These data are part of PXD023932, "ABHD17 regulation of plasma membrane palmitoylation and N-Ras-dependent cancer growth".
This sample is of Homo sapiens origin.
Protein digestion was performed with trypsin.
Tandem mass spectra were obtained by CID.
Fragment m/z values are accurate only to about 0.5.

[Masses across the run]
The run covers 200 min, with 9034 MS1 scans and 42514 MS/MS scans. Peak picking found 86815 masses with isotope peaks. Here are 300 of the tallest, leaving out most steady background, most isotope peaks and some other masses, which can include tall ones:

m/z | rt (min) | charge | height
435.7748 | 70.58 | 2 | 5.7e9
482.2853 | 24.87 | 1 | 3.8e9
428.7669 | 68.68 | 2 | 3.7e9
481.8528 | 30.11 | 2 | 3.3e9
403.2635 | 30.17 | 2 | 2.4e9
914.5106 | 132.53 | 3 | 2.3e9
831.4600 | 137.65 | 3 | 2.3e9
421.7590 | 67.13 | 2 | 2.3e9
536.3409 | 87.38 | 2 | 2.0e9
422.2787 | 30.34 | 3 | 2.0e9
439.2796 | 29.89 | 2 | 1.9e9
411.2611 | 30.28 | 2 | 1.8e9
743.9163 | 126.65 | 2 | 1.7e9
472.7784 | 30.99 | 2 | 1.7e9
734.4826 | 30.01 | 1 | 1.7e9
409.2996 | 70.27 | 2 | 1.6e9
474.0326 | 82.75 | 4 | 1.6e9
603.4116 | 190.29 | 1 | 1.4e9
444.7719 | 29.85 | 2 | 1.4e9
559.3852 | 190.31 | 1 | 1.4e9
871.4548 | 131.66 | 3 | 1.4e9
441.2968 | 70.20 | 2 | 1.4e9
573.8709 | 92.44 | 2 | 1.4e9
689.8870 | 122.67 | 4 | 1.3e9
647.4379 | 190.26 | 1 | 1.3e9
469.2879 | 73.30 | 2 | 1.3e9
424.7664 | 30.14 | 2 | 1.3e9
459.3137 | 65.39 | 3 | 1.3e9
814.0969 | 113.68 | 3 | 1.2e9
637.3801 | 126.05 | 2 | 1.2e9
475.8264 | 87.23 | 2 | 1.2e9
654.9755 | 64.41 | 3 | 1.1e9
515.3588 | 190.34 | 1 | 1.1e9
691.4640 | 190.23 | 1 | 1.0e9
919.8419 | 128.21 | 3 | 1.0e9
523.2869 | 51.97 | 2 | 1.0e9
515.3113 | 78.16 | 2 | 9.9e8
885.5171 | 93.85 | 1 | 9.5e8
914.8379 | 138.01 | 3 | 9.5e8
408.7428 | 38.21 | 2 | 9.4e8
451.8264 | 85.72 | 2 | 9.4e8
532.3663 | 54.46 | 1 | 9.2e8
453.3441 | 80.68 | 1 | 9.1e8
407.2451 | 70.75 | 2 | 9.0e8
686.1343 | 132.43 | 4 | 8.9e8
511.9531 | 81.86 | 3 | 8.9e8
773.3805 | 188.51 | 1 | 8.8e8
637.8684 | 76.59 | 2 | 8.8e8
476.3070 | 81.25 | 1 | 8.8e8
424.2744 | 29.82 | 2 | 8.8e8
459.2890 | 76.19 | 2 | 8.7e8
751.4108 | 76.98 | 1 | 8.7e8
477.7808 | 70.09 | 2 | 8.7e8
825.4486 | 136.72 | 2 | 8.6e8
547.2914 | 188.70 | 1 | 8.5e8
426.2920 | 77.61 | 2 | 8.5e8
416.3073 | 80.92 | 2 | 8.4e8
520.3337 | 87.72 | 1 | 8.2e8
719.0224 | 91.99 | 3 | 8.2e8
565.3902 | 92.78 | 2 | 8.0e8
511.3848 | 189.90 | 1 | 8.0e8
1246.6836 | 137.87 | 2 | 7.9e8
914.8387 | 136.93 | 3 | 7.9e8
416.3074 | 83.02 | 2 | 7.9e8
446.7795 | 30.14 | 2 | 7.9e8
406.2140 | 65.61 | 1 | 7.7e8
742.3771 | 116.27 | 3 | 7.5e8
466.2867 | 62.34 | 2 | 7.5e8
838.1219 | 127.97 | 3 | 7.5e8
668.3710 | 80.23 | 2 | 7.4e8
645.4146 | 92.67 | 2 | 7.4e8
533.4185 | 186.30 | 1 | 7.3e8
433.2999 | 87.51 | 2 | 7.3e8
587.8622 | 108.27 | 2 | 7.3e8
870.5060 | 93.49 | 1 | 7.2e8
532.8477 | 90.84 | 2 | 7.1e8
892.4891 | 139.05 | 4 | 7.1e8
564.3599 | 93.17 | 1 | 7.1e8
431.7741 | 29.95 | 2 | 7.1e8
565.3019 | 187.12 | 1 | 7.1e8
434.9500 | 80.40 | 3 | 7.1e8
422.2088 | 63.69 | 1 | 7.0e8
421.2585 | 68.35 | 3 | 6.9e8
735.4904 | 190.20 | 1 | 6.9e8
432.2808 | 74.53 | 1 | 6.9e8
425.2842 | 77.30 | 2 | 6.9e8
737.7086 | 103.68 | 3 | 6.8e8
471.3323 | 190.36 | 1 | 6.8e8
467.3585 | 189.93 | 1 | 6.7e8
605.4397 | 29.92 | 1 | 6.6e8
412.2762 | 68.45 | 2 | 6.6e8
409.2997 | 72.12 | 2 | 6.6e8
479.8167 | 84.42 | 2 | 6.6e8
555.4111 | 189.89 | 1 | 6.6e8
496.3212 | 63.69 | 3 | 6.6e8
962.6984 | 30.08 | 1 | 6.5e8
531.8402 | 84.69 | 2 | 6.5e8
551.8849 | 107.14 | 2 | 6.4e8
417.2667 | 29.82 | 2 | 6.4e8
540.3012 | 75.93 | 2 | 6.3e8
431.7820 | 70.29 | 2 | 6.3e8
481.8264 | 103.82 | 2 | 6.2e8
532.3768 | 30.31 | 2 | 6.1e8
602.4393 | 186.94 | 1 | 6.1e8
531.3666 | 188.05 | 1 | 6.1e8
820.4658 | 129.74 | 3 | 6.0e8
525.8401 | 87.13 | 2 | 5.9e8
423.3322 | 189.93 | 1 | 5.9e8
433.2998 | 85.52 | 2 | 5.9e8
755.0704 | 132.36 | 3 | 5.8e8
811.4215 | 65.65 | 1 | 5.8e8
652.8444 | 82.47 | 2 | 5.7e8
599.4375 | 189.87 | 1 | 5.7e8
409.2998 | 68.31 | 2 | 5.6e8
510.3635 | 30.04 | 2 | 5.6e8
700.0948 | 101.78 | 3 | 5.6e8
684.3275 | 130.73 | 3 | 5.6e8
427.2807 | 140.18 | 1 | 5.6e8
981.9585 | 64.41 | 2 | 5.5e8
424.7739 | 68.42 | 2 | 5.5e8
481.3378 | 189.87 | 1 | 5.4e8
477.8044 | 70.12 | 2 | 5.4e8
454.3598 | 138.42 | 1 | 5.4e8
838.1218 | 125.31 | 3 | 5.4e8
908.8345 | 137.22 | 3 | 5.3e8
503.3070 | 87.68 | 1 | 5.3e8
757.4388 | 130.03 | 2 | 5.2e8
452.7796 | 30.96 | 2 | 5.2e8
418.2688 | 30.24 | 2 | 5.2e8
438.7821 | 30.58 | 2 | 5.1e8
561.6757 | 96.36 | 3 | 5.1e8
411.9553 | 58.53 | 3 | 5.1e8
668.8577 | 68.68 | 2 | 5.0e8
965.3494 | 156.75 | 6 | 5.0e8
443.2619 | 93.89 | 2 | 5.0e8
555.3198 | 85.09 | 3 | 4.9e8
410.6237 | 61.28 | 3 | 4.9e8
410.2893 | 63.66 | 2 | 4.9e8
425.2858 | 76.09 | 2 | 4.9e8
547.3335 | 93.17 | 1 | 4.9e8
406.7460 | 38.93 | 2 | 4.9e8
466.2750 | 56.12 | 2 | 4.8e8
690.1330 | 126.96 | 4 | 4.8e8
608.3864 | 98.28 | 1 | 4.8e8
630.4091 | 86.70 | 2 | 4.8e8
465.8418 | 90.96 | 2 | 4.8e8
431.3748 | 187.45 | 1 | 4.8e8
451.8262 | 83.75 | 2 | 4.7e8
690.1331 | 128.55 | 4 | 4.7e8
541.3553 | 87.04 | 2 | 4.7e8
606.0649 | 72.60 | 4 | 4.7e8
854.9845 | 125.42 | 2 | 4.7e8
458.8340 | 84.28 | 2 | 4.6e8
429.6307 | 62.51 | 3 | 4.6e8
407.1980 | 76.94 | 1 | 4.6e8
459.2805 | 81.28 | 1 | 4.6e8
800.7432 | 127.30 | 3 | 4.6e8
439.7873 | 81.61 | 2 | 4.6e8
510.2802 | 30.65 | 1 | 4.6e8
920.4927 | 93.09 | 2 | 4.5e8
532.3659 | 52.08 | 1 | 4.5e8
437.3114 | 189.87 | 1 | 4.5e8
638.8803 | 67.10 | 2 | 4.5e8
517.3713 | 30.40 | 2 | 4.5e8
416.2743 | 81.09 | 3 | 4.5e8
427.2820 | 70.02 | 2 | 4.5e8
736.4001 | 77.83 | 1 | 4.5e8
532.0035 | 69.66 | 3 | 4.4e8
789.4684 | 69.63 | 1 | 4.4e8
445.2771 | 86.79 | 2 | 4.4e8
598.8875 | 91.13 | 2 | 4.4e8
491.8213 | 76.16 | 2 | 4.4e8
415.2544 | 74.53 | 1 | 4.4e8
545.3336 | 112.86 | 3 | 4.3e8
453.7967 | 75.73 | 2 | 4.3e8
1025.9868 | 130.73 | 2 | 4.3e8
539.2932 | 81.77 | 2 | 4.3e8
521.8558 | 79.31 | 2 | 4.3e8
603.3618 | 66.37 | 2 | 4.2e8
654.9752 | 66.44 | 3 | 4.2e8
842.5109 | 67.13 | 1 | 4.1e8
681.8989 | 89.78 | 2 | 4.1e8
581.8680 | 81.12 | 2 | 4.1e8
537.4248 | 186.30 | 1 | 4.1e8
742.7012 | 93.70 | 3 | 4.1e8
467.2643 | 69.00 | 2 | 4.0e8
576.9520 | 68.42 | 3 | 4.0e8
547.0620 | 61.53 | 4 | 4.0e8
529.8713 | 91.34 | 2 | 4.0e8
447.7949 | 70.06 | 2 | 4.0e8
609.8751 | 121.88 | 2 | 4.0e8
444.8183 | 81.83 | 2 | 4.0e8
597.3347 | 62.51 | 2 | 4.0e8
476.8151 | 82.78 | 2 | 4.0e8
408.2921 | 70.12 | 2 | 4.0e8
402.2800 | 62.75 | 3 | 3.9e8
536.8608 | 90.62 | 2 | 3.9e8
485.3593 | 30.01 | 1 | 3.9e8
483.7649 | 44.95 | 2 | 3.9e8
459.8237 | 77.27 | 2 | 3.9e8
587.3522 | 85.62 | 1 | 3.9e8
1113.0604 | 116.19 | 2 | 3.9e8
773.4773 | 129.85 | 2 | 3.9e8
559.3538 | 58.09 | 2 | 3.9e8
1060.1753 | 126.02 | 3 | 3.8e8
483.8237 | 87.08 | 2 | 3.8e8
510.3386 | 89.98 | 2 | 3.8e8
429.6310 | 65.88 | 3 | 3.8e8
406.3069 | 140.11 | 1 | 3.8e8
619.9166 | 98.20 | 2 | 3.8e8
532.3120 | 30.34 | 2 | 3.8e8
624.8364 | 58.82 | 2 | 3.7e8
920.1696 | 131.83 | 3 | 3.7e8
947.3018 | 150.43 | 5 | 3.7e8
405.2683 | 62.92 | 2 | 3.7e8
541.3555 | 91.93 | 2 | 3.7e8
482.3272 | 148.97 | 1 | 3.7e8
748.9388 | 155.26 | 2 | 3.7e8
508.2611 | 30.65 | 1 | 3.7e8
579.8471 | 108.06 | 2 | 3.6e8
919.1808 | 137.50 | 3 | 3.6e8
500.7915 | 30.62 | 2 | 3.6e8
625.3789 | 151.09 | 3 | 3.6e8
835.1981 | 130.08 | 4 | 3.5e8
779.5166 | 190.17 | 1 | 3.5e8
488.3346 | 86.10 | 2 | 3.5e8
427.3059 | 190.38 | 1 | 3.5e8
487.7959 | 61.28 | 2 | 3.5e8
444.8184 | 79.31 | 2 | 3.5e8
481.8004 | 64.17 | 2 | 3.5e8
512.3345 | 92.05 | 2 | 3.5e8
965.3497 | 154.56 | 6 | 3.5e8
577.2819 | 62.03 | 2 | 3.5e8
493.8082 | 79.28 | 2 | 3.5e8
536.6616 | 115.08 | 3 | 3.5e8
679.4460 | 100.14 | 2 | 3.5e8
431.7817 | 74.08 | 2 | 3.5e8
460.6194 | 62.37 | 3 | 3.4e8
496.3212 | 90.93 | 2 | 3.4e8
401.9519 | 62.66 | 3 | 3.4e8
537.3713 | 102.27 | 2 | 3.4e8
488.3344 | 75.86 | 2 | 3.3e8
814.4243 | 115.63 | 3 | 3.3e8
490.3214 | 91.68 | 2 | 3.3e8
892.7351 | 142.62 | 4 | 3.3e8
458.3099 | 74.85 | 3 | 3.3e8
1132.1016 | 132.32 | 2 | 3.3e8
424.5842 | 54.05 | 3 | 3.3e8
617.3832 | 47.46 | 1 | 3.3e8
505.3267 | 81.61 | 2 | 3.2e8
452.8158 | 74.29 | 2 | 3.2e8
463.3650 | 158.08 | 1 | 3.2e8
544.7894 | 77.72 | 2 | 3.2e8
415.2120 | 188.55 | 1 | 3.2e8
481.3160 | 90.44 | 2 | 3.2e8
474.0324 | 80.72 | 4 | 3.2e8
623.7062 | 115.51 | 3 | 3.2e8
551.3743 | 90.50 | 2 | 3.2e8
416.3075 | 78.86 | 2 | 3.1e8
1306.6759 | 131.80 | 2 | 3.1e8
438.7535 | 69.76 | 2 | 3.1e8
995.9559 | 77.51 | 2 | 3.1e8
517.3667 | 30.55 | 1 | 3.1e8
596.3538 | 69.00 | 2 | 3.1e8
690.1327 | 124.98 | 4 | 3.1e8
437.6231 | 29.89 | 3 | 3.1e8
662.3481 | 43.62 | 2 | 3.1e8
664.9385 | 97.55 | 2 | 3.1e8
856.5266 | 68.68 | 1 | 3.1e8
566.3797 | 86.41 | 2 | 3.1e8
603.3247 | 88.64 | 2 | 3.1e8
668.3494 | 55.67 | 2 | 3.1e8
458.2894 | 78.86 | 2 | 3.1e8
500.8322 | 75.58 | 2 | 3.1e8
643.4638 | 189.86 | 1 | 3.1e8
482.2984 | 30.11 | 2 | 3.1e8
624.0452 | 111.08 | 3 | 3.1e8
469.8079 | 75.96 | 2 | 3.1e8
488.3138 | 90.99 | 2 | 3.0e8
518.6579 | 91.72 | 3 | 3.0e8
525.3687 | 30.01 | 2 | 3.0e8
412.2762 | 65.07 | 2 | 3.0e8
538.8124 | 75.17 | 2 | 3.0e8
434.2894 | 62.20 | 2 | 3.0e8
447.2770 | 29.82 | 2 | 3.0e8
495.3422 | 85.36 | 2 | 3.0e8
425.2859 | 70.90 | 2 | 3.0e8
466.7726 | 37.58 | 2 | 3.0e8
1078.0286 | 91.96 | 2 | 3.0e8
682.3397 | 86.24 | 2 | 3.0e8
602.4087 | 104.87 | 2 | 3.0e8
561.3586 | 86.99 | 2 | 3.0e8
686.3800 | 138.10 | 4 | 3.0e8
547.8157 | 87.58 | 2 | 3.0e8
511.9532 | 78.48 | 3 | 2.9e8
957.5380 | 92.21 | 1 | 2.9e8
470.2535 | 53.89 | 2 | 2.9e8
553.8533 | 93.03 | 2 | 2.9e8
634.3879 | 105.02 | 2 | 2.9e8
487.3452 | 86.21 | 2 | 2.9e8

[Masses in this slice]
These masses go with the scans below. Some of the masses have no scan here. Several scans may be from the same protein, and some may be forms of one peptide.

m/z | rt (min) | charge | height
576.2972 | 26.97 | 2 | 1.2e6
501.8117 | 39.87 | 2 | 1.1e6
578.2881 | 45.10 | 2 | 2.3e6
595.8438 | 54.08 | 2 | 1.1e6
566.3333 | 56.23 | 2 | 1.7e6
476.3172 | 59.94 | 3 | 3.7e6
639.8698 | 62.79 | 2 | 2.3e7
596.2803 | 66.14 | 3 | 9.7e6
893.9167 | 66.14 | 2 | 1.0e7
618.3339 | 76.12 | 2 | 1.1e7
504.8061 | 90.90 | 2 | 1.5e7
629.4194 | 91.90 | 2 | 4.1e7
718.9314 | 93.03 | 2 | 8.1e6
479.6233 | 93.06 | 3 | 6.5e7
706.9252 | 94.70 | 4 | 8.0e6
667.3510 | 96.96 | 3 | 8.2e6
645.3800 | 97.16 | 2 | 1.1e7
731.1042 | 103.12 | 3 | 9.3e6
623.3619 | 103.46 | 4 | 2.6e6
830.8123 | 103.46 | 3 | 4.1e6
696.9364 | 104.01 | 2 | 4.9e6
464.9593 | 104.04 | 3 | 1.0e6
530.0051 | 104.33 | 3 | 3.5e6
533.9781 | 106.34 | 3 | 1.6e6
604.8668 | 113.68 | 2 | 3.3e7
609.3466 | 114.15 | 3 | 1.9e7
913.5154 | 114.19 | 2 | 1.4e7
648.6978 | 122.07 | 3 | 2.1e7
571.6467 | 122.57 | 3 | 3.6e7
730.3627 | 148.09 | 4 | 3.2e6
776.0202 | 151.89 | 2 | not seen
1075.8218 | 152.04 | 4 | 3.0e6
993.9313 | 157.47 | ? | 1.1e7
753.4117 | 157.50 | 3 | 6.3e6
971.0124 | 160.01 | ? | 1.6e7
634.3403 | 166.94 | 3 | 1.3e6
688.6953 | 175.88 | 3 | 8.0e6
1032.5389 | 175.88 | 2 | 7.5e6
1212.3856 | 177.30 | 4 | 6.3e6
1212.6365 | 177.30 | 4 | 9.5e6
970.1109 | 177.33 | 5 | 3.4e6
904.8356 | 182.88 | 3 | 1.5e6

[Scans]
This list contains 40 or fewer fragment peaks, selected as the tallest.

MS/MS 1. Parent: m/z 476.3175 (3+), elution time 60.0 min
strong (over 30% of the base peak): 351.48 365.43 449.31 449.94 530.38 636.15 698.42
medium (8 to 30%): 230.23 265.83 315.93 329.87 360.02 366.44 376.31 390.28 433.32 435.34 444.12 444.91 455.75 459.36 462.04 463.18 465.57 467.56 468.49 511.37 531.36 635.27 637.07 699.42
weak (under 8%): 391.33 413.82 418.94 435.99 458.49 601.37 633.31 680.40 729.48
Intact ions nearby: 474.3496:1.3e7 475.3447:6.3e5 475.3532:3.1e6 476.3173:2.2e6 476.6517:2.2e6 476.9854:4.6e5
ID: [TMT6plex]-K[TMT6plex]AAPAPGK[TMT6plex]
Confidence: 0.99
Interpreted peaks: 265.83 -> y3++, 329.87 -> b2++, 365.43 -> b3++, 376.31 -> y1, 413.82 -> b4++, 433.32 -> y2, 449.31 -> b5++, 530.38 -> y3, 531.36 -> y3 M+1, 601.37 -> y4, 698.42 -> y5, 699.42 -> y5 M+1, 729.48 -> b3

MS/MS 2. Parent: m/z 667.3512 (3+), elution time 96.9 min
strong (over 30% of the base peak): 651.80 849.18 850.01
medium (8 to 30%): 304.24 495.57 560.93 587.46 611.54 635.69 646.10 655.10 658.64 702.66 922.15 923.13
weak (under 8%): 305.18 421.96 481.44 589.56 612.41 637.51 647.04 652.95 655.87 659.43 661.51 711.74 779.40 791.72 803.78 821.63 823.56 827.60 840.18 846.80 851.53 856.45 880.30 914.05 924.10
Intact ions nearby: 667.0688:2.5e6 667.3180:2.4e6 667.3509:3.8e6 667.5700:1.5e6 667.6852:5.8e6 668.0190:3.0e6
ID: [TMT6plex]-K[TMT6plex]PASFMTSIC[Carbamidomethyl]DER
Confidence: 0.99
Interpreted peaks: 304.24 -> y2, 421.96 -> b4++, 495.57 -> b5++, 560.93 -> b6++, 587.46 -> b1, 611.54 -> b7++, 646.10 -> b8-H2O++, 655.10 -> b8++, 658.64 -> y11++, 702.66 -> b9-H2O++, 711.74 -> b9++, 779.40 -> y6, 791.72 -> b10++, 849.18 -> b11++, 880.30 -> y7

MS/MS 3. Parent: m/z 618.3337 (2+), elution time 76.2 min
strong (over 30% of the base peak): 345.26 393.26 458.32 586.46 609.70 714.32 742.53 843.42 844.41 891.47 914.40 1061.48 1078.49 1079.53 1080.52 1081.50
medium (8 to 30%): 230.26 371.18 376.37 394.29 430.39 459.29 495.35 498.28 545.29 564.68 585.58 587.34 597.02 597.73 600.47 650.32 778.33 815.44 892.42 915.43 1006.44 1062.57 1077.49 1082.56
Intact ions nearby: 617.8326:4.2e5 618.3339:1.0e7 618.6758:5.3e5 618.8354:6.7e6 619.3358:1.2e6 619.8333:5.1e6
ID: [TMT6plex]-DIQQEAFR
Confidence: 0.99
Interpreted peaks: 345.26 -> b1, 393.26 -> y3, 394.29 -> y3 M+1, 430.39 -> a2, 458.32 -> b2, 586.46 -> b3, 587.34 -> b3 M+1, 609.70 -> precursor-H2O++, 650.32 -> y5, 714.32 -> b4, 778.33 -> y6, 815.44 -> a5, 843.42 -> b5, 844.41 -> b5 M+1, 891.47 -> y7, 892.42 -> y7 M+1, 914.40 -> b6, 915.43 -> b6 M+1, 1061.48 -> b7, 1062.57 -> b7 M+1

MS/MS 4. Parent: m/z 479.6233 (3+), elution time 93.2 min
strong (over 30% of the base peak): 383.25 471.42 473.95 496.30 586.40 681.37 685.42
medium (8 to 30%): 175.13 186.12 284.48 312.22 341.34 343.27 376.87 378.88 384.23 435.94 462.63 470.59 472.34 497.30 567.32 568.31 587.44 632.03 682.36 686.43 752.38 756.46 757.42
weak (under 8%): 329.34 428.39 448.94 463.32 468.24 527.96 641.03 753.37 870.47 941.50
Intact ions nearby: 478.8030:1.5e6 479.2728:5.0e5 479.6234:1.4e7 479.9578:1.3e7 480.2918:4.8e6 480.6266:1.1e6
ID: [TMT6plex]-VVTGVANALAHR
Confidence: 0.99
Interpreted peaks: 175.13 -> y1, 284.48 -> y8+++ or y5++, 312.22 -> y2, 329.34 -> b1, 341.34 -> y6++, 343.27 -> b5++, 376.87 -> y7++, 378.88 -> b6++, 383.25 -> y3, 384.23 -> y3 M+1, 428.39 -> b2, 435.94 -> b7++, 471.42 -> b8++, 473.95 -> precursor-H2O+++, 496.30 -> y4, 497.30 -> y4 M+1, 527.96 -> b9++, 567.32 -> y5, 586.40 -> b4, 587.44 -> b4 M+1, 632.03 -> b11++, 681.37 -> y6, 682.36 -> y6 M+1, 685.42 -> b5, 686.43 -> b5 M+1, 752.38 -> y7, 753.37 -> y7 M+1, 756.46 -> b6, 757.42 -> b6 M+1, 870.47 -> b7, 941.50 -> b8

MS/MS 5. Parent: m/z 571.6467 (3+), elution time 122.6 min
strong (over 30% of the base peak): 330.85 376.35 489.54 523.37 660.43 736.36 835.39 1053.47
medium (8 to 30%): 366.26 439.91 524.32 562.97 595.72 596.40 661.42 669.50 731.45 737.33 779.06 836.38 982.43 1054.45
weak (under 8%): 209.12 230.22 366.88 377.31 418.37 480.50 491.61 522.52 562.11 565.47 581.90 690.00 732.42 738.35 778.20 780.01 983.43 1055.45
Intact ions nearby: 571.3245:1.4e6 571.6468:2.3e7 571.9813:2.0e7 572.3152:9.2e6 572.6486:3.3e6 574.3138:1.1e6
ID: [TMT6plex]-MYPDVFAHFK[TMT6plex]
Confidence: 0.99
Interpreted peaks: 330.85 -> y3++, 366.26 -> y4++, 376.35 -> y1, 377.31 -> y1 M+1, 418.37 -> b5++, 439.91 -> y5++, 489.54 -> y6++, 523.37 -> y2, 595.72 -> b8++ or y8++, 660.43 -> y3, 661.42 -> y3 M+1, 669.50 -> b9++, 731.45 -> y4, 732.42 -> y4 M+1, 736.36 -> b4, 737.33 -> b4 M+1, 835.39 -> b5, 836.38 -> b5 M+1, 982.43 -> b6, 983.43 -> b6 M+1, 1053.47 -> b7, 1054.45 -> b7 M+1

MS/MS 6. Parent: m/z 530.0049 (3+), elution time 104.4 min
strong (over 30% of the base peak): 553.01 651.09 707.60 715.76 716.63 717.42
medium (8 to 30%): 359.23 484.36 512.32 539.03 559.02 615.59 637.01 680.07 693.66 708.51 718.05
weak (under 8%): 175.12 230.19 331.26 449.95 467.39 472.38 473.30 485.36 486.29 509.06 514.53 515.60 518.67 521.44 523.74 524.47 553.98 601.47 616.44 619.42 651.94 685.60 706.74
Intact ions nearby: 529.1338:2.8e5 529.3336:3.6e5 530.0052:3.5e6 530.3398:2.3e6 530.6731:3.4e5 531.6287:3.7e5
ID: [TMT6plex]-ELFAGK[TMT6plex]PVLR
Confidence: 0.99
Interpreted peaks: 175.12 -> y1, 331.26 -> a1, 359.23 -> b1, 449.95 -> y6++, 467.39 -> y4-NH3, 472.38 -> b2, 484.36 -> y4, 553.01 -> b6++, 559.02 -> y8++, 615.59 -> y9++, 619.42 -> b3, 651.09 -> b8++, 707.60 -> b9++

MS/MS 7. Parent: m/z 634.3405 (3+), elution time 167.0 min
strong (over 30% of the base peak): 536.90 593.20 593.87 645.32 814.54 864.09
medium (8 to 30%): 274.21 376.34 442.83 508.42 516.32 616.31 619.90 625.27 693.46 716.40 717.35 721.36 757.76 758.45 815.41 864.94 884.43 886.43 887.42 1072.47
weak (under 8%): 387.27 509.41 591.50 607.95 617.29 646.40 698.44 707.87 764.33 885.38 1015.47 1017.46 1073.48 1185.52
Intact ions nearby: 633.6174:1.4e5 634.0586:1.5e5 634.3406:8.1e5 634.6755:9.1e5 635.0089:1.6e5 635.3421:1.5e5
ID: [TMT6plex]-SLQYYMGLAEELVR
Confidence: 0.99
Interpreted peaks: 274.21 -> y2, 387.27 -> y3, 442.83 -> b5++, 508.42 -> b6++, 516.32 -> y4, 536.90 -> b7++, 593.20 -> b8++, 619.90 -> b9-H2O++, 645.32 -> y5, 646.40 -> y5 M+1, 693.46 -> b10++, 698.44 -> y6-H2O, 716.40 -> y6, 717.35 -> y6 M+1, 721.36 -> b4, 757.76 -> b11++, 814.54 -> b12++, 864.09 -> b13++, 884.43 -> b5, 885.38 -> b5 M+1, 886.43 -> y8, 887.42 -> y8 M+1, 1015.47 -> b6, 1017.46 -> y9, 1072.47 -> b7, 1073.48 -> b7 M+1, 1185.52 -> b8

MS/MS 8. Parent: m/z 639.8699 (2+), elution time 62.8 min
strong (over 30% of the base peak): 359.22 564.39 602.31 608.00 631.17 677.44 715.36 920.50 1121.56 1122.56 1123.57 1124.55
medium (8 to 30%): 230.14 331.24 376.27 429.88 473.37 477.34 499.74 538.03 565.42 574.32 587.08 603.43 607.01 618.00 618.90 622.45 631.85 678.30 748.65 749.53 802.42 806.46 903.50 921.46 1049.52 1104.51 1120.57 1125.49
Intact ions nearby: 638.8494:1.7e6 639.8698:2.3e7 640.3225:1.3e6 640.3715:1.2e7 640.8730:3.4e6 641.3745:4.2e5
ID: [TMT6plex]-ENEISTK[TMT6plex]
Confidence: 0.99
Interpreted peaks: 331.24 -> a1, 359.22 -> b1, 376.27 -> y1, 473.37 -> b2, 477.34 -> y2, 564.39 -> y3, 565.42 -> y3 M+1, 574.32 -> a3, 602.31 -> b3, 603.43 -> b3 M+1, 631.17 -> precursor-H2O++, 677.44 -> y4, 678.30 -> y4 M+1, 715.36 -> b4, 802.42 -> b5, 806.46 -> y5, 903.50 -> b6, 920.50 -> y6, 921.46 -> y6 M+1

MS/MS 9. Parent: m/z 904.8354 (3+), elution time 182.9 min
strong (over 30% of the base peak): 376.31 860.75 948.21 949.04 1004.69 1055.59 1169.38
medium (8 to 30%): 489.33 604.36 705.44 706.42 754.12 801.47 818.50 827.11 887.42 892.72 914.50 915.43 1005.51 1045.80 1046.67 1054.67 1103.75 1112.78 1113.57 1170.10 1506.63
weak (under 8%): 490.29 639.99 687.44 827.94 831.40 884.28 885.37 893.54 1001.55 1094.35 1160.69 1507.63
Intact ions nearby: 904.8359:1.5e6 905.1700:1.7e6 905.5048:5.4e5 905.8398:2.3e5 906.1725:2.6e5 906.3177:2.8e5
ID: [TMT6plex]-DANSALLSNYEVFQLLTDLK[TMT6plex]
Confidence: 0.90
Interpreted peaks: 376.31 -> y1, 489.33 -> y2, 490.29 -> y2 M+1, 604.36 -> y3, 639.99 -> b10++, 687.44 -> y4-H2O, 705.44 -> y4, 706.42 -> y4 M+1, 754.12 -> b12++, 801.47 -> b6, 818.50 -> y5, 914.50 -> b7, 915.43 -> b7 M+1, 948.21 -> b15++, 1001.55 -> b8, 1004.69 -> b16++, 1103.75 -> b18-H2O++, 1112.78 -> b18++, 1169.38 -> b19++, 1506.63 -> b12, 1507.63 -> b12 M+1

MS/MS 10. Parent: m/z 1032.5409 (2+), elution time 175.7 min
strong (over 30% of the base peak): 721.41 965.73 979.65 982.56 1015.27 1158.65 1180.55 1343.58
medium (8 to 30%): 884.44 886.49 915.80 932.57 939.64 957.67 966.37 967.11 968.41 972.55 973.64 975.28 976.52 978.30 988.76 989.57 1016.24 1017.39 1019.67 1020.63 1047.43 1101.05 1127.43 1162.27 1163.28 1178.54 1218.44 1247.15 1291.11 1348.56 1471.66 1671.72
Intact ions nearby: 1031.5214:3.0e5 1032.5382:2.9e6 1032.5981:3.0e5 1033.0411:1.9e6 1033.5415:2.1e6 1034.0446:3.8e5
Against scan 7, the neutral mass is about 163.07 Da heavier. The peaks in common include scan 7's y8 and y9. Shifted by that mass: that scan's b4 to 884.44 (b5 here), b5 to 1047.43 (b6 here), b6 to 1178.54 (b7 here), b8 to 1348.56 (b9 here).
ID: [TMT6plex]-YSLQYYMGLAEELVR
Confidence: 0.99
Interpreted peaks: 721.41 -> b4, 884.44 -> b5, 886.49 -> y8, 1017.39 -> y9, 1047.43 -> b6, 1178.54 -> b7, 1180.55 -> y10, 1218.44 -> b8-NH3, 1343.58 -> y11, 1348.56 -> b9, 1471.66 -> y12, 1671.72 -> y14

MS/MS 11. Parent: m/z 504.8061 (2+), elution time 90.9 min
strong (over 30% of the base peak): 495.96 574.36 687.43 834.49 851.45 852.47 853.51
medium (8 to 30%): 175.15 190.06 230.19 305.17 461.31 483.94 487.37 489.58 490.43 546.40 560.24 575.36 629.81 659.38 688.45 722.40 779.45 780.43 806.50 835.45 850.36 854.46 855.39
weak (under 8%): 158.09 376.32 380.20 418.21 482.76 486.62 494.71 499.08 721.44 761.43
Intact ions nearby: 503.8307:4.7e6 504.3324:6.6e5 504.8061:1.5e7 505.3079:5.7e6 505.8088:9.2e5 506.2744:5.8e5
ID: [TMT6plex]-GSSLLFR
Confidence: 0.95
Interpreted peaks: 158.09 -> y1-NH3, 175.15 -> y1, 305.17 -> y2-NH3, 418.21 -> y3-NH3, 461.31 -> b3, 495.96 -> precursor-H2O++, 546.40 -> a4, 574.36 -> b4, 575.36 -> b4 M+1, 687.43 -> b5, 688.45 -> b5 M+1, 722.40 -> y6, 806.50 -> a6, 834.49 -> b6, 835.45 -> b6 M+1

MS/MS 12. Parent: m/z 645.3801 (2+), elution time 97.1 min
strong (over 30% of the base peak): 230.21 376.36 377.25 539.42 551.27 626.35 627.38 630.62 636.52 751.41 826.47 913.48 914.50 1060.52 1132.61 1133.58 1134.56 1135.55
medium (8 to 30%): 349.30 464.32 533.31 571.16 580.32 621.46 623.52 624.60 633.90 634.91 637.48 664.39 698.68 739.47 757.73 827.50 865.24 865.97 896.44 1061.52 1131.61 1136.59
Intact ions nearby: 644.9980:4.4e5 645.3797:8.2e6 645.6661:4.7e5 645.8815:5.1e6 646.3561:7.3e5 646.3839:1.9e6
ID: [TMT6plex]-FSSLSYK[TMT6plex]
Confidence: 0.99
Interpreted peaks: 349.30 -> a1, 376.36 -> y1, 377.25 -> b1, 464.32 -> b2, 533.31 -> b3-H2O, 539.42 -> y2, 551.27 -> b3, 626.35 -> y3, 636.52 -> precursor-H2O++, 664.39 -> b4, 739.47 -> y4, 751.41 -> b5, 826.47 -> y5, 827.50 -> y5 M+1, 896.44 -> b6-H2O, 913.48 -> y6

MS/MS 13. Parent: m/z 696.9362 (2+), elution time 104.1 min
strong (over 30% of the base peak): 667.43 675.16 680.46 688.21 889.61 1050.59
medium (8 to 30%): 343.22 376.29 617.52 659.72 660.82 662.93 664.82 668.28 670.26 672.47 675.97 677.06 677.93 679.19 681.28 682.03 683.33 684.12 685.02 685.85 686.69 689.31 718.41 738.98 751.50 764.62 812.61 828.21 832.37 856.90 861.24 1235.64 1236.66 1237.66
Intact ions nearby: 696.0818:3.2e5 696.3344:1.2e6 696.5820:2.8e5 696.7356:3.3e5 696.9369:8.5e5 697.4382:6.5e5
ID: [TMT6plex]-IFANTIQK[TMT6plex]
Confidence: 0.99
Interpreted peaks: 343.22 -> b1, 376.29 -> y1, 617.52 -> y3, 675.16 -> b4, 675.97 -> b4 M+1, 688.21 -> precursor-H2O++, 718.41 -> y4, 832.37 -> y5, 889.61 -> b6, 1050.59 -> y7

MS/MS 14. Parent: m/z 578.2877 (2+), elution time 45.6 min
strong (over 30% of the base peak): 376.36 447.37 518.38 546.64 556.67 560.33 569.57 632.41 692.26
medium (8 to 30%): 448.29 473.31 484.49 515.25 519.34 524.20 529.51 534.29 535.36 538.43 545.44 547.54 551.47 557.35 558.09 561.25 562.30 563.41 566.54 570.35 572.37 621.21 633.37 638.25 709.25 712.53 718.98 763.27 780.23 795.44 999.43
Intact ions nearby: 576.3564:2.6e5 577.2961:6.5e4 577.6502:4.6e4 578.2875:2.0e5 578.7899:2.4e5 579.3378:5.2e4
ID: MGGDYNAAK[TMT6plex]
Confidence: 0.99
Interpreted peaks: 376.36 -> y1, 447.37 -> y2, 448.29 -> y2 M+1, 484.49 -> y7++, 518.38 -> y3, 519.34 -> y3 M+1, 524.20 -> b5, 569.57 -> precursor-H2O++, 621.21 -> b6-NH3, 632.41 -> y4, 633.37 -> y4 M+1, 638.25 -> b6, 692.26 -> b7-NH3, 709.25 -> b7, 763.27 -> b8-NH3, 780.23 -> b8, 795.44 -> y5

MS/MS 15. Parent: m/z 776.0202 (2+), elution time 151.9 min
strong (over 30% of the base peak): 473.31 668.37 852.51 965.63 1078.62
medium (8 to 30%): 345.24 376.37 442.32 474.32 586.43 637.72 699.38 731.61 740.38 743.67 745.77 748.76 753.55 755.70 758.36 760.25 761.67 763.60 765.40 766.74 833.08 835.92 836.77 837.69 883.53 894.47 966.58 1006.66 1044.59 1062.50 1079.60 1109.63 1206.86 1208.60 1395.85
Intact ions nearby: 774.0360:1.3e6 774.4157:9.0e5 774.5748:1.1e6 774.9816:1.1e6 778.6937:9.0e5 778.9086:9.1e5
ID: [TMT6plex]-DPLLLAIIPK[TMT6plex]
Confidence: 0.99
Interpreted peaks: 345.24 -> b1, 376.37 -> y1, 442.32 -> b2 or y6++, 473.31 -> y2, 474.32 -> y2 M+1, 586.43 -> y3, 668.37 -> b4, 699.38 -> y4, 753.55 -> y5-NH3 or a5, 852.51 -> b6, 883.53 -> y6, 965.63 -> b7, 966.58 -> b7 M+1, 1078.62 -> b8, 1079.60 -> b8 M+1, 1109.63 -> y8, 1206.86 -> y9

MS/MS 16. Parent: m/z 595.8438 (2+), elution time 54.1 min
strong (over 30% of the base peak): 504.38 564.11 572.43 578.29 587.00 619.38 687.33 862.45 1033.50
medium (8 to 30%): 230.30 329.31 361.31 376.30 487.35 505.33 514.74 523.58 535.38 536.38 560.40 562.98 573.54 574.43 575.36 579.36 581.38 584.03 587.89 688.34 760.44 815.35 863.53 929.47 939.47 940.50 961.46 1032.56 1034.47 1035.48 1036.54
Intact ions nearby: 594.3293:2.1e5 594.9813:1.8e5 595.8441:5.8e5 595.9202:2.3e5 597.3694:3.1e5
ID: [TMT6plex]-VGADDQK[TMT6plex]
Confidence: 0.95
Interpreted peaks: 329.31 -> b1, 376.30 -> y1, 487.35 -> y2-NH3, 504.38 -> y2, 505.33 -> y2 M+1, 572.43 -> b4, 573.54 -> b4 M+1, 587.00 -> precursor-H2O++, 619.38 -> y3, 687.33 -> b5, 688.34 -> b5 M+1, 815.35 -> b6, 862.45 -> y6, 863.53 -> y6 M+1

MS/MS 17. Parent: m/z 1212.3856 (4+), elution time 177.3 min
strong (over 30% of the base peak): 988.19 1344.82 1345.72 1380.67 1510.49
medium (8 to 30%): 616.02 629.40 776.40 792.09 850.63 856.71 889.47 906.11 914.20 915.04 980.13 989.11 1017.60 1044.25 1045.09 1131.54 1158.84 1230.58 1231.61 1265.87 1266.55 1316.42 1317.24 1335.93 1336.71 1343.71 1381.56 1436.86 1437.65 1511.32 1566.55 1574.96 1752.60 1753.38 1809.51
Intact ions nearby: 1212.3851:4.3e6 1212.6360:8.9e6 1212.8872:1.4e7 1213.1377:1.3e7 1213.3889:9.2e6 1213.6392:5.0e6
ID: [TMT6plex]-TNIAFLQNVLNNQQFLAGTVDTQFIDENPELFQLRPAQNR
Confidence: 0.90
Interpreted peaks: 616.02 -> b9++, 629.40 -> b4, 776.40 -> b5, 792.09 -> y13++, 850.63 -> b13++, 856.71 -> y14++, 889.47 -> b6, 914.20 -> y15++, 988.19 -> b15++, 1017.60 -> b7, 1131.54 -> b8, 1158.84 -> y19++, 1230.58 -> b9, 1231.61 -> b9 M+1, 1265.87 -> y21++, 1266.55 -> b21++, 1316.42 -> y22++, 1343.71 -> b10, 1344.82 -> y23++, 1380.67 -> b23++ or y24++, 1436.86 -> y25++, 1510.49 -> y26++, 1752.60 -> y30++

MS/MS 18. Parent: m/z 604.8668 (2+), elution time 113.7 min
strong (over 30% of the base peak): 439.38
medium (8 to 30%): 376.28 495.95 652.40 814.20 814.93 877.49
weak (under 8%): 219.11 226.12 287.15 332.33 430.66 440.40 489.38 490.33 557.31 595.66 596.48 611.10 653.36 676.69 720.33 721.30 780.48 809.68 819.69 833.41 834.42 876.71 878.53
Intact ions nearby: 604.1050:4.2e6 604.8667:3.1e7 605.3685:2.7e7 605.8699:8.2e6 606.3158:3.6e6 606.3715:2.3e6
ID: FALPQYLK[TMT6plex]
Confidence: 0.99
Interpreted peaks: 219.11 -> b2, 332.33 -> b3, 376.28 -> y1, 439.38 -> y5++, 489.38 -> y2, 490.33 -> y2 M+1, 495.95 -> y6++, 557.31 -> b5, 652.40 -> y3, 653.36 -> y3 M+1, 720.33 -> b6, 721.30 -> b6 M+1, 833.41 -> b7, 834.42 -> b7 M+1, 877.49 -> y5, 878.53 -> y5 M+1

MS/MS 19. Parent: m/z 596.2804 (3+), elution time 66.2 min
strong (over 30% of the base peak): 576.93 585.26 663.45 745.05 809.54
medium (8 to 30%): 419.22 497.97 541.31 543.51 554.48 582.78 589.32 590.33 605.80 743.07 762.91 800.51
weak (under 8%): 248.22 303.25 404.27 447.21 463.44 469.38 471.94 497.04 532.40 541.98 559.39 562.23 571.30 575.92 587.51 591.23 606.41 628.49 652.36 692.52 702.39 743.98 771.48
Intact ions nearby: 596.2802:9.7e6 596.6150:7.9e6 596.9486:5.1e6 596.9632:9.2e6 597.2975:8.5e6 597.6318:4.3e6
ID: [TMT6plex]-GDSYSEGC[Carbamidomethyl]LGQTGAR
Confidence: 0.90
Interpreted peaks: 303.25 -> y3, 404.27 -> y4, 463.44 -> b7++, 532.40 -> y5, 543.51 -> b8++, 571.30 -> y6-H2O, 589.32 -> y6, 628.49 -> b10++, 652.36 -> b4, 692.52 -> b11++, 702.39 -> y7, 743.07 -> b12++, 771.48 -> b13++

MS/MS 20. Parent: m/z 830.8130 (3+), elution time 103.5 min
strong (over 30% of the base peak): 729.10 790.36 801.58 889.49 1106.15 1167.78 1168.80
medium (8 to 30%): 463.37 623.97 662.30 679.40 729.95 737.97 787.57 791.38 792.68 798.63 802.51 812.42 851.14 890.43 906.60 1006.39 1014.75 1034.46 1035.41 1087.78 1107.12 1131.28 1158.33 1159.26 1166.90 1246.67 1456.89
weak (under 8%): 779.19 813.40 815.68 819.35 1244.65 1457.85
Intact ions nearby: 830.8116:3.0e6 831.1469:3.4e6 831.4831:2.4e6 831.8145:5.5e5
ID: [TMT6plex]-SSGSNQPFPIK[TMT6plex]PLSESK[TMT6plex]
Confidence: 0.99
Interpreted peaks: 463.37 -> y2, 623.97 -> y7++, 662.30 -> b5, 679.40 -> y4, 729.10 -> y9++, 790.36 -> b6, 791.38 -> b6 M+1, 801.58 -> b11++, 851.14 -> y11++, 889.49 -> y6, 890.43 -> y6 M+1, 1014.75 -> b15++, 1034.46 -> b8, 1035.41 -> b8 M+1, 1087.78 -> y16++, 1244.65 -> b10, 1246.67 -> y7, 1456.89 -> y9, 1457.85 -> y9 M+1

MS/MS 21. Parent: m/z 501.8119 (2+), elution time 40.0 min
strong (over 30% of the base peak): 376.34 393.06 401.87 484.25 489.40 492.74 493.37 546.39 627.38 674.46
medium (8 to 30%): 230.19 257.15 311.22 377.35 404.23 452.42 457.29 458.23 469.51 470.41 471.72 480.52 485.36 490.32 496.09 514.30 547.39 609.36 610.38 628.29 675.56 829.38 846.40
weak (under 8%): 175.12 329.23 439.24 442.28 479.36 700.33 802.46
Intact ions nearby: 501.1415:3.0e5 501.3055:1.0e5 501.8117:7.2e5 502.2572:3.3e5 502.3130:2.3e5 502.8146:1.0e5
ID: VTQQGLK[TMT6plex]
Confidence: 0.99
Interpreted peaks: 311.22 -> b3-H2O, 329.23 -> b3, 376.34 -> y1, 377.35 -> y1 M+1, 401.87 -> y5++, 439.24 -> b4-H2O, 452.42 -> y6++, 457.29 -> b4, 458.23 -> b4 M+1, 489.40 -> y2, 490.32 -> y2 M+1, 492.74 -> precursor-H2O++, 514.30 -> b5, 546.39 -> y3, 547.39 -> y3 M+1, 609.36 -> b6-H2O, 610.38 -> b6-NH3, 627.38 -> b6, 628.29 -> b6 M+1, 674.46 -> y4, 675.56 -> y4 M+1, 802.46 -> y5

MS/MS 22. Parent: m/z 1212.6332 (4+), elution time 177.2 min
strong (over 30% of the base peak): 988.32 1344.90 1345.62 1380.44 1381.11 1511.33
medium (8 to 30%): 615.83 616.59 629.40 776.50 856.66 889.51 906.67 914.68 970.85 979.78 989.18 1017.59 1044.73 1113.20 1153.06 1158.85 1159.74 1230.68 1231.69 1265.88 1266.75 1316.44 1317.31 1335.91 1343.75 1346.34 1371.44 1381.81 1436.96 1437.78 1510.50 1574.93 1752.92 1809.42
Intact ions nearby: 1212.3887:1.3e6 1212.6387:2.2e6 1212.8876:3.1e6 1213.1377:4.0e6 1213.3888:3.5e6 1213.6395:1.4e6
ID: [TMT6plex]-TNIAFLQNVLNNQQ[Deamidated]FLAGTVDTQFIDENPELFQLRPAQNR
Confidence: 0.15
Other possibilities: [TMT6plex]-TNIAFLQNVLNN[Deamidated]QQFLAGTVDTQFIDENPELFQLRPAQNR, 0.15; [TMT6plex]-TNIAFLQNVLN[Deamidated]NQQFLAGTVDTQFIDENPELFQLRPAQNR, 0.15; [TMT6plex]-TNIAFLQNVLNNQ[Deamidated]QFLAGTVDTQFIDENPELFQLRPAQNR, 0.10; something unlisted, 0.45
Too few site-determining ions to place the modification firmly.
Interpreted peaks for the leading candidate: 629.40 -> b4, 776.50 -> b5, 856.66 -> y14++, 889.51 -> b6, 970.85 -> y16++, 1017.59 -> b7, 1158.85 -> y19++, 1230.68 -> b9, 1231.69 -> b9 M+1, 1265.88 -> y21++, 1316.44 -> y22++, 1335.91 -> y23-H2O++, 1343.75 -> b10, 1344.90 -> y23++, 1380.44 -> y24++, 1381.11 -> b23++, 1436.96 -> y25++, 1510.50 -> y26++, 1511.33 -> b25++, 1574.93 -> y27++, 1752.92 -> y30++, 1809.42 -> y31++

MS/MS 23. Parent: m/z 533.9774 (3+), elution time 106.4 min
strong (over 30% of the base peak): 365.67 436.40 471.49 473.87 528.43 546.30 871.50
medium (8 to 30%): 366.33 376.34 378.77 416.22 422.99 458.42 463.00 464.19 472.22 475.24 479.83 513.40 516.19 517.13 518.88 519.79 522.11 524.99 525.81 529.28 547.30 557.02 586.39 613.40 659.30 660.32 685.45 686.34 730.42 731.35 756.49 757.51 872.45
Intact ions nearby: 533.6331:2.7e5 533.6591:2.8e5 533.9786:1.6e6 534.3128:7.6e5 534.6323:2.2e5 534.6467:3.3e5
Relative to scan 4, the neutral mass is about 163.06 Da heavier. Recurring here: scan 4's b4, b5, b6, b6++ and b8++. Moved by the same mass, divided by the ion's charge: scan 4's y2 to 475.24 (y3 here), y3 to 546.30 (y4 here), y4 to 659.30 (y5 here), y5 to 730.42 (y6 here), y6++ to 422.99 (y7++ here).
ID: [TMT6plex]-VVTGVANALAHRY
Confidence: 0.99
Interpreted peaks: 365.67 -> y6++, 378.77 -> b6++, 422.99 -> y7++, 458.42 -> y8++, 471.49 -> b8++, 473.87 -> b12+++, 475.24 -> y3, 518.88 -> b9-H2O++, 546.30 -> y4, 547.30 -> y4 M+1, 586.39 -> b4, 659.30 -> y5, 660.32 -> y5 M+1, 685.45 -> b5, 686.34 -> b5 M+1, 730.42 -> y6, 731.35 -> y6 M+1, 756.49 -> b6

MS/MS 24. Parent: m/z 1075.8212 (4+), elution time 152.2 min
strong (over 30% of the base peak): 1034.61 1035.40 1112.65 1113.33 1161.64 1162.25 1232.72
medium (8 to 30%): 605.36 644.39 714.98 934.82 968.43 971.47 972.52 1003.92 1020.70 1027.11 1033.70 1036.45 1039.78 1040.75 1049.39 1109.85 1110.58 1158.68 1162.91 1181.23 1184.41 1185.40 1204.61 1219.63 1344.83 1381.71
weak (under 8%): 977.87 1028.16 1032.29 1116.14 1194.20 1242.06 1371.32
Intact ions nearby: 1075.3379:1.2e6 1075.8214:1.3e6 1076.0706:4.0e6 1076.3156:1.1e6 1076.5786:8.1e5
ID: [TMT6plex]-LQNVLNNQQFLAGTVDTQFIDENPELFQLRPAQNR
Confidence: 0.45
Other possibilities: something unlisted, 0.55
Interpreted peaks: 1034.61 -> b17-H2O++, 1112.65 -> y9-NH3, 1158.68 -> y19++, 1181.23 -> b19++, 1344.83 -> y23++, 1371.32 -> y24-H2O++

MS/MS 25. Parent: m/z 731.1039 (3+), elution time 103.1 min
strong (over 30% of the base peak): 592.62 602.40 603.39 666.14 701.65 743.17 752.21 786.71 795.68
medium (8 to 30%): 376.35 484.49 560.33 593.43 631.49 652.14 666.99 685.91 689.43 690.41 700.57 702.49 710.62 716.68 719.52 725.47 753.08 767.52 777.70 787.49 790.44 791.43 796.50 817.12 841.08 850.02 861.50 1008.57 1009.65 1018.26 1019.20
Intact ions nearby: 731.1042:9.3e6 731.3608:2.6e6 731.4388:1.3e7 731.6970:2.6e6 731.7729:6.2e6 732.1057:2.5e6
ID: [TMT6plex]-IK[TMT6plex]PGISEFATSPEK[TMT6plex]
Confidence: 0.99
Interpreted peaks: 376.35 -> y1, 484.49 -> b5++, 560.33 -> y8-H2O++, 592.62 -> b7++, 602.40 -> y3, 603.39 -> y3 M+1, 666.14 -> b8++, 689.43 -> y4, 690.41 -> y4 M+1, 700.57 -> b2, 701.65 -> b9++, 725.47 -> precursor-H2O+++, 743.17 -> b10-H2O++, 752.21 -> b10++, 786.71 -> b11-H2O++, 790.44 -> y5, 791.43 -> y5 M+1, 795.68 -> b11++, 861.50 -> y6, 1008.57 -> y7

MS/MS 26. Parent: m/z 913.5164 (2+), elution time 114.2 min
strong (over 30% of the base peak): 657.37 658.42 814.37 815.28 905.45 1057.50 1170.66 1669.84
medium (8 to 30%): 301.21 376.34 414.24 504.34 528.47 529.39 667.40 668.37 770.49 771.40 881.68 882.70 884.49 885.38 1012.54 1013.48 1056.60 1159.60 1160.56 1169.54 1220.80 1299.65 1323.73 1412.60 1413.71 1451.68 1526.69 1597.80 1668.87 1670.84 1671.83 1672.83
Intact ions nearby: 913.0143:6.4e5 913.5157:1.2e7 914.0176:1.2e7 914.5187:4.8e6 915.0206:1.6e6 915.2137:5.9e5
ID: [TMT6plex]-ALNEINQFYQK[TMT6plex]
Confidence: 0.99
Interpreted peaks: 301.21 -> b1, 376.34 -> y1, 414.24 -> b2, 504.34 -> y2, 528.47 -> b3, 657.37 -> b4, 667.40 -> y3, 770.49 -> b5, 814.37 -> y4, 815.28 -> y4 M+1, 884.49 -> b6, 905.45 -> precursor-NH3++, 1012.54 -> b7, 1056.60 -> y6, 1159.60 -> b8, 1169.54 -> y7, 1412.60 -> y9

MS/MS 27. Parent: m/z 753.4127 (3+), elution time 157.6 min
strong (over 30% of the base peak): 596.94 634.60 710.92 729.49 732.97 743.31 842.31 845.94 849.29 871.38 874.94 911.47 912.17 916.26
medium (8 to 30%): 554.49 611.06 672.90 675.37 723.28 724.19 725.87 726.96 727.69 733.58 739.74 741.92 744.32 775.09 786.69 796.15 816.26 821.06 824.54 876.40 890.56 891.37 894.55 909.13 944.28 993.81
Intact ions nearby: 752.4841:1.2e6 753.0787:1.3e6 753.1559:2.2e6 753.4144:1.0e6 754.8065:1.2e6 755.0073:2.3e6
ID: [TMT6plex]-VSDYISPLLNFAAEHVPR via the M+1 peak
Confidence: 0.35
Other possibilities: something unlisted, 0.65
Interpreted peaks: 725.87 -> y13++, 876.40 -> b6-H2O, 894.55 -> b6, 944.28 -> b15++, 993.81 -> b16++

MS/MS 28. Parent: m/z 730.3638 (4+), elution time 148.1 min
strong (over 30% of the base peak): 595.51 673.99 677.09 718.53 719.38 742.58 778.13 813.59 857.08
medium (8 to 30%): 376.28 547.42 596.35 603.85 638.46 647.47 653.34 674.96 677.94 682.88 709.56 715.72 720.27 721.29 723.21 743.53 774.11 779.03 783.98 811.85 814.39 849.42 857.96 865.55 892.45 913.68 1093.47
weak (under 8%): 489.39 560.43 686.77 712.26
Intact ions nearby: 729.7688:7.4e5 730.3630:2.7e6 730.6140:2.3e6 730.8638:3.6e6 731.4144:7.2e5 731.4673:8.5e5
ID: HGEEVTPEDVLSAAMYPDVFAHFK[TMT6plex]
Confidence: 0.99
Interpreted peaks: 376.28 -> y1, 489.39 -> y6++, 547.42 -> b10++, 595.51 -> y8++, 638.46 -> b12-H2O++, 647.47 -> b12++, 653.34 -> b6, 673.99 -> b13-H2O++, 677.09 -> y9++, 682.88 -> b13++, 709.56 -> b14-H2O++, 718.53 -> b14++, 742.58 -> y10++, 778.13 -> y11++, 783.98 -> b15++, 813.59 -> y12++, 857.08 -> y13++, 865.55 -> b16++, 913.68 -> y14++, 1093.47 -> b10

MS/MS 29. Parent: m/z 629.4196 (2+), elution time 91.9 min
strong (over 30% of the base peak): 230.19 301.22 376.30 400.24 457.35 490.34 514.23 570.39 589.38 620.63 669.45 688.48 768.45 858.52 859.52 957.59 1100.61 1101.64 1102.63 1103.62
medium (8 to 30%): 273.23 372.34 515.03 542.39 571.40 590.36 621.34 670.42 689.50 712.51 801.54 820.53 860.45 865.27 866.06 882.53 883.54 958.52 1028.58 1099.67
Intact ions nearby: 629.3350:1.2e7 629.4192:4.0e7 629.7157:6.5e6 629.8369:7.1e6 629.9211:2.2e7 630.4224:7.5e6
ID: [TMT6plex]-NLLAQIK[TMT6plex]
Confidence: 0.40
Other possibilities: [TMT6plex]-LGGGVGVIK[TMT6plex], 0.15; something unlisted, 0.45
The fragments do not clearly separate these candidates.
Interpreted peaks for the leading candidate: 376.30 -> y1, 457.35 -> b2, 542.39 -> a3, 570.39 -> b3, 571.40 -> b3 M+1, 620.63 -> precursor-H2O++, 688.48 -> y4, 689.50 -> y4 M+1, 801.54 -> y5, 882.53 -> b6

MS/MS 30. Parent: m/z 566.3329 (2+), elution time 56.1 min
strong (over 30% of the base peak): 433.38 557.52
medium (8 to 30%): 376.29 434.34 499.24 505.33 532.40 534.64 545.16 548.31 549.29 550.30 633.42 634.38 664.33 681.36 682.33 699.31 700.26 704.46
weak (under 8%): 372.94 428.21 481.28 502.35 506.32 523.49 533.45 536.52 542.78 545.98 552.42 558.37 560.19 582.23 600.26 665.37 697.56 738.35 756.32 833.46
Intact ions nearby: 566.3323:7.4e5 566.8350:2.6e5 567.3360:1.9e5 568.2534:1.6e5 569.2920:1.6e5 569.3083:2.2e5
ID: LGQEATVGK[TMT6plex]
Confidence: 0.99
Interpreted peaks: 376.29 -> y1, 428.21 -> b4, 433.38 -> y2, 434.34 -> y2 M+1, 499.24 -> b5, 532.40 -> y3, 533.45 -> y3 M+1, 557.52 -> precursor-H2O++, 582.23 -> b6-H2O, 600.26 -> b6, 633.42 -> y4, 634.38 -> y4 M+1, 681.36 -> b7-H2O, 699.31 -> b7, 700.26 -> b7 M+1, 704.46 -> y5, 738.35 -> b8-H2O, 756.32 -> b8, 833.46 -> y6

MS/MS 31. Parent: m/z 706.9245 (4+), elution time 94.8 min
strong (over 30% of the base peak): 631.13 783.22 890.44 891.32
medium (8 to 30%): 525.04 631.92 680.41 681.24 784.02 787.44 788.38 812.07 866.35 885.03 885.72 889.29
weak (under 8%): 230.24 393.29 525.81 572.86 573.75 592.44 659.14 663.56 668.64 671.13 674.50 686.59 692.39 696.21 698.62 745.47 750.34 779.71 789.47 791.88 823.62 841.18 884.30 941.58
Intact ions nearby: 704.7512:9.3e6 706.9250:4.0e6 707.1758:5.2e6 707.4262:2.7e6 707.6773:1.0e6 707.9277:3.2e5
ID: [TMT6plex]-YAQVK[TMT6plex]PDGTYVK[TMT6plex]PLSNK[TMT6plex]
Confidence: 0.90
Interpreted peaks: 393.29 -> b1, 525.04 -> b5++, 572.86 -> y6++, 592.44 -> b3, 631.13 -> b7++, 680.41 -> b12+++, 783.22 -> y10++, 787.44 -> y5, 889.29 -> y12++

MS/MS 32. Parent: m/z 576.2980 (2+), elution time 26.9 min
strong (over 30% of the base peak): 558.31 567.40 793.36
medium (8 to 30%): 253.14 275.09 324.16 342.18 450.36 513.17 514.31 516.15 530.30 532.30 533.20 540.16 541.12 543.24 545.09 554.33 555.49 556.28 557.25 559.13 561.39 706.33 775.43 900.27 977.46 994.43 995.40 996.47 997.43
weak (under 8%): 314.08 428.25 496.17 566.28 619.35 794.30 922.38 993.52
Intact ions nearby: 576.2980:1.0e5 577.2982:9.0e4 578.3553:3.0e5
ID: [TMT6plex]-GGSTSSSPSR
Confidence: 0.99
Interpreted peaks: 342.18 -> y3-NH3, 428.25 -> y4-H2O, 516.15 -> y5-NH3, 532.30 -> b4, 567.40 -> precursor-H2O++, 619.35 -> b5, 706.33 -> b6, 775.43 -> b7-H2O, 793.36 -> b7, 794.30 -> b7 M+1, 977.46 -> b9

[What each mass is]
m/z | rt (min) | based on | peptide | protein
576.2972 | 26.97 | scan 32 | [TMT6plex]-GGSTSSSPSR | LBR
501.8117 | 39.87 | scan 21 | VTQQGLK[TMT6plex] | FASN
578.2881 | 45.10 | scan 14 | MGGDYNAAK[TMT6plex] | ENTPD4
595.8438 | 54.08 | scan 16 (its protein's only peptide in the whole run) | [TMT6plex]-VGADDQK[TMT6plex] | DPH5 (rests on one peptide)
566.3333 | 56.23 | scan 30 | LGQEATVGK[TMT6plex] | ACLY
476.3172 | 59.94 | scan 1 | [TMT6plex]-K[TMT6plex]AAPAPGK[TMT6plex] | TCOF1
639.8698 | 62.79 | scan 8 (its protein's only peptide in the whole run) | [TMT6plex]-ENEISTK[TMT6plex] | EVI2B (rests on one peptide)
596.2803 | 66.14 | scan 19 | [TMT6plex]-GDSYSEGC[Carbamidomethyl]LGQTGAR | TMEM50A
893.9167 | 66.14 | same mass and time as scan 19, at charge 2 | [TMT6plex]-GDSYSEGC[Carbamidomethyl]LGQTGAR | TMEM50A
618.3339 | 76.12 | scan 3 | [TMT6plex]-DIQQEAFR | ENTPD4
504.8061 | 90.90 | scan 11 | [TMT6plex]-GSSLLFR | MTCH1 (or a close relative)
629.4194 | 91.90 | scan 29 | [TMT6plex]-NLLAQIK[TMT6plex] (only a guess) | -
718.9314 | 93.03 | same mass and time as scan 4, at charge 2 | [TMT6plex]-VVTGVANALAHR | Hemoglobin fetal subunit beta (P02081) of Bos taurus (or a close relative), a contaminant
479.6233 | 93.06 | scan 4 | [TMT6plex]-VVTGVANALAHR | Hemoglobin fetal subunit beta (P02081) of Bos taurus (or a close relative), a contaminant
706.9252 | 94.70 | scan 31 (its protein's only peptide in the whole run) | [TMT6plex]-YAQVK[TMT6plex]PDGTYVK[TMT6plex]PLSNK[TMT6plex] | ACOX1 (rests on one peptide)
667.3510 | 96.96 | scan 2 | [TMT6plex]-K[TMT6plex]PASFMTSIC[Carbamidomethyl]DER | ACLY
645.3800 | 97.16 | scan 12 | [TMT6plex]-FSSLSYK[TMT6plex] | PAG1
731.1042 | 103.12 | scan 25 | [TMT6plex]-IK[TMT6plex]PGISEFATSPEK[TMT6plex] | ENTPD4
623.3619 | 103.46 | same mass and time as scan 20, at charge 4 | [TMT6plex]-SSGSNQPFPIK[TMT6plex]PLSESK[TMT6plex] | ZDHHC20
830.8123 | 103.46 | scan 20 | [TMT6plex]-SSGSNQPFPIK[TMT6plex]PLSESK[TMT6plex] | ZDHHC20
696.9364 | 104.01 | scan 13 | [TMT6plex]-IFANTIQK[TMT6plex] | ENTPD4
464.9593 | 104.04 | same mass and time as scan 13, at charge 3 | [TMT6plex]-IFANTIQK[TMT6plex] | ENTPD4
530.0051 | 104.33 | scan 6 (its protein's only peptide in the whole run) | [TMT6plex]-ELFAGK[TMT6plex]PVLR | NIPA2 (rests on one peptide)
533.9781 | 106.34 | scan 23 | [TMT6plex]-VVTGVANALAHRY | Hemoglobin fetal subunit beta (P02081) of Bos taurus (or a close relative), a contaminant
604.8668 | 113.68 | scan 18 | FALPQYLK[TMT6plex] | CSN1S2 of Bos taurus, a contaminant
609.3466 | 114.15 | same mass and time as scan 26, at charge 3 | [TMT6plex]-ALNEINQFYQK[TMT6plex] | CSN1S2 of Bos taurus, a contaminant
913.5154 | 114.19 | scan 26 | [TMT6plex]-ALNEINQFYQK[TMT6plex] | CSN1S2 of Bos taurus, a contaminant
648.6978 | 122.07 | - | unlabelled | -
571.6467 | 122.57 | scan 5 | [TMT6plex]-MYPDVFAHFK[TMT6plex] | PC
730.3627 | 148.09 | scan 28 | HGEEVTPEDVLSAAMYPDVFAHFK[TMT6plex] | PC
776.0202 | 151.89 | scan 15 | [TMT6plex]-DPLLLAIIPK[TMT6plex] | XPO5
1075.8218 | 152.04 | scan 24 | [TMT6plex]-LQNVLNNQQFLAGTVDTQFIDENPELFQLRPAQNR (only a guess) | PC, if the peptide is right
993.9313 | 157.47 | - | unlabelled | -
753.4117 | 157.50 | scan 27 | [TMT6plex]-VSDYISPLLNFAAEHVPR via the M+1 peak (only a guess) | ENTPD4, if the peptide is right
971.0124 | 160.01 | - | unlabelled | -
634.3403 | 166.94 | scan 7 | [TMT6plex]-SLQYYMGLAEELVR | PC
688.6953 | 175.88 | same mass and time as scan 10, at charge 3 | [TMT6plex]-YSLQYYMGLAEELVR | PC
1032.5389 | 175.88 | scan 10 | [TMT6plex]-YSLQYYMGLAEELVR | PC
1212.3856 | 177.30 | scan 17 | [TMT6plex]-TNIAFLQNVLNNQQFLAGTVDTQFIDENPELFQLRPAQNR | PC
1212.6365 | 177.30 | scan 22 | [TMT6plex]-TNIAFLQNVLNNQQ[Deamidated]FLAGTVDTQFIDENPELFQLRPAQNR (only a guess) | PC, if the peptide is right
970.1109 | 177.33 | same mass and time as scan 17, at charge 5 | [TMT6plex]-TNIAFLQNVLNNQQFLAGTVDTQFIDENPELFQLRPAQNR | PC
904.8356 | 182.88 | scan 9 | [TMT6plex]-DANSALLSNYEVFQLLTDLK[TMT6plex] | CRCP

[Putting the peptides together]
- Scans 2 and 30: 2 peptides of ATP-citrate synthase (ACLY, P53396). These scans cover residues 89-97 and 836-848 of its 1101 residues.
- Scans 3, 13, 14 and 25: 4 peptides of Ectonucleoside triphosphate diphosphohydrolase 4 (ENTPD4, Q9Y227). These scans cover residues 135-148, 341-348, 444-452 and 542-549 of its 616 residues. Scan 27 may belong here too.
- Scans 4 and 23: 2 peptides of Hemoglobin fetal subunit beta (P02081, Bos taurus), a common contaminant. These scans cover residues 132-144 of its 145 residues.
- Scans 5, 7, 10, 17 and 28: 5 peptides of Pyruvate carboxylase, mitochondrial (PC, P11498). These scans cover residues 457-496, 718-732 and 998-1021 of its 1178 residues. Scans 22 and 24 may belong here too.
- Scans 18 and 26: 2 peptides of Alpha-S2-casein (CSN1S2, P02663, Bos taurus), a common contaminant. These scans cover residues 96-106 and 189-196 of its 222 residues.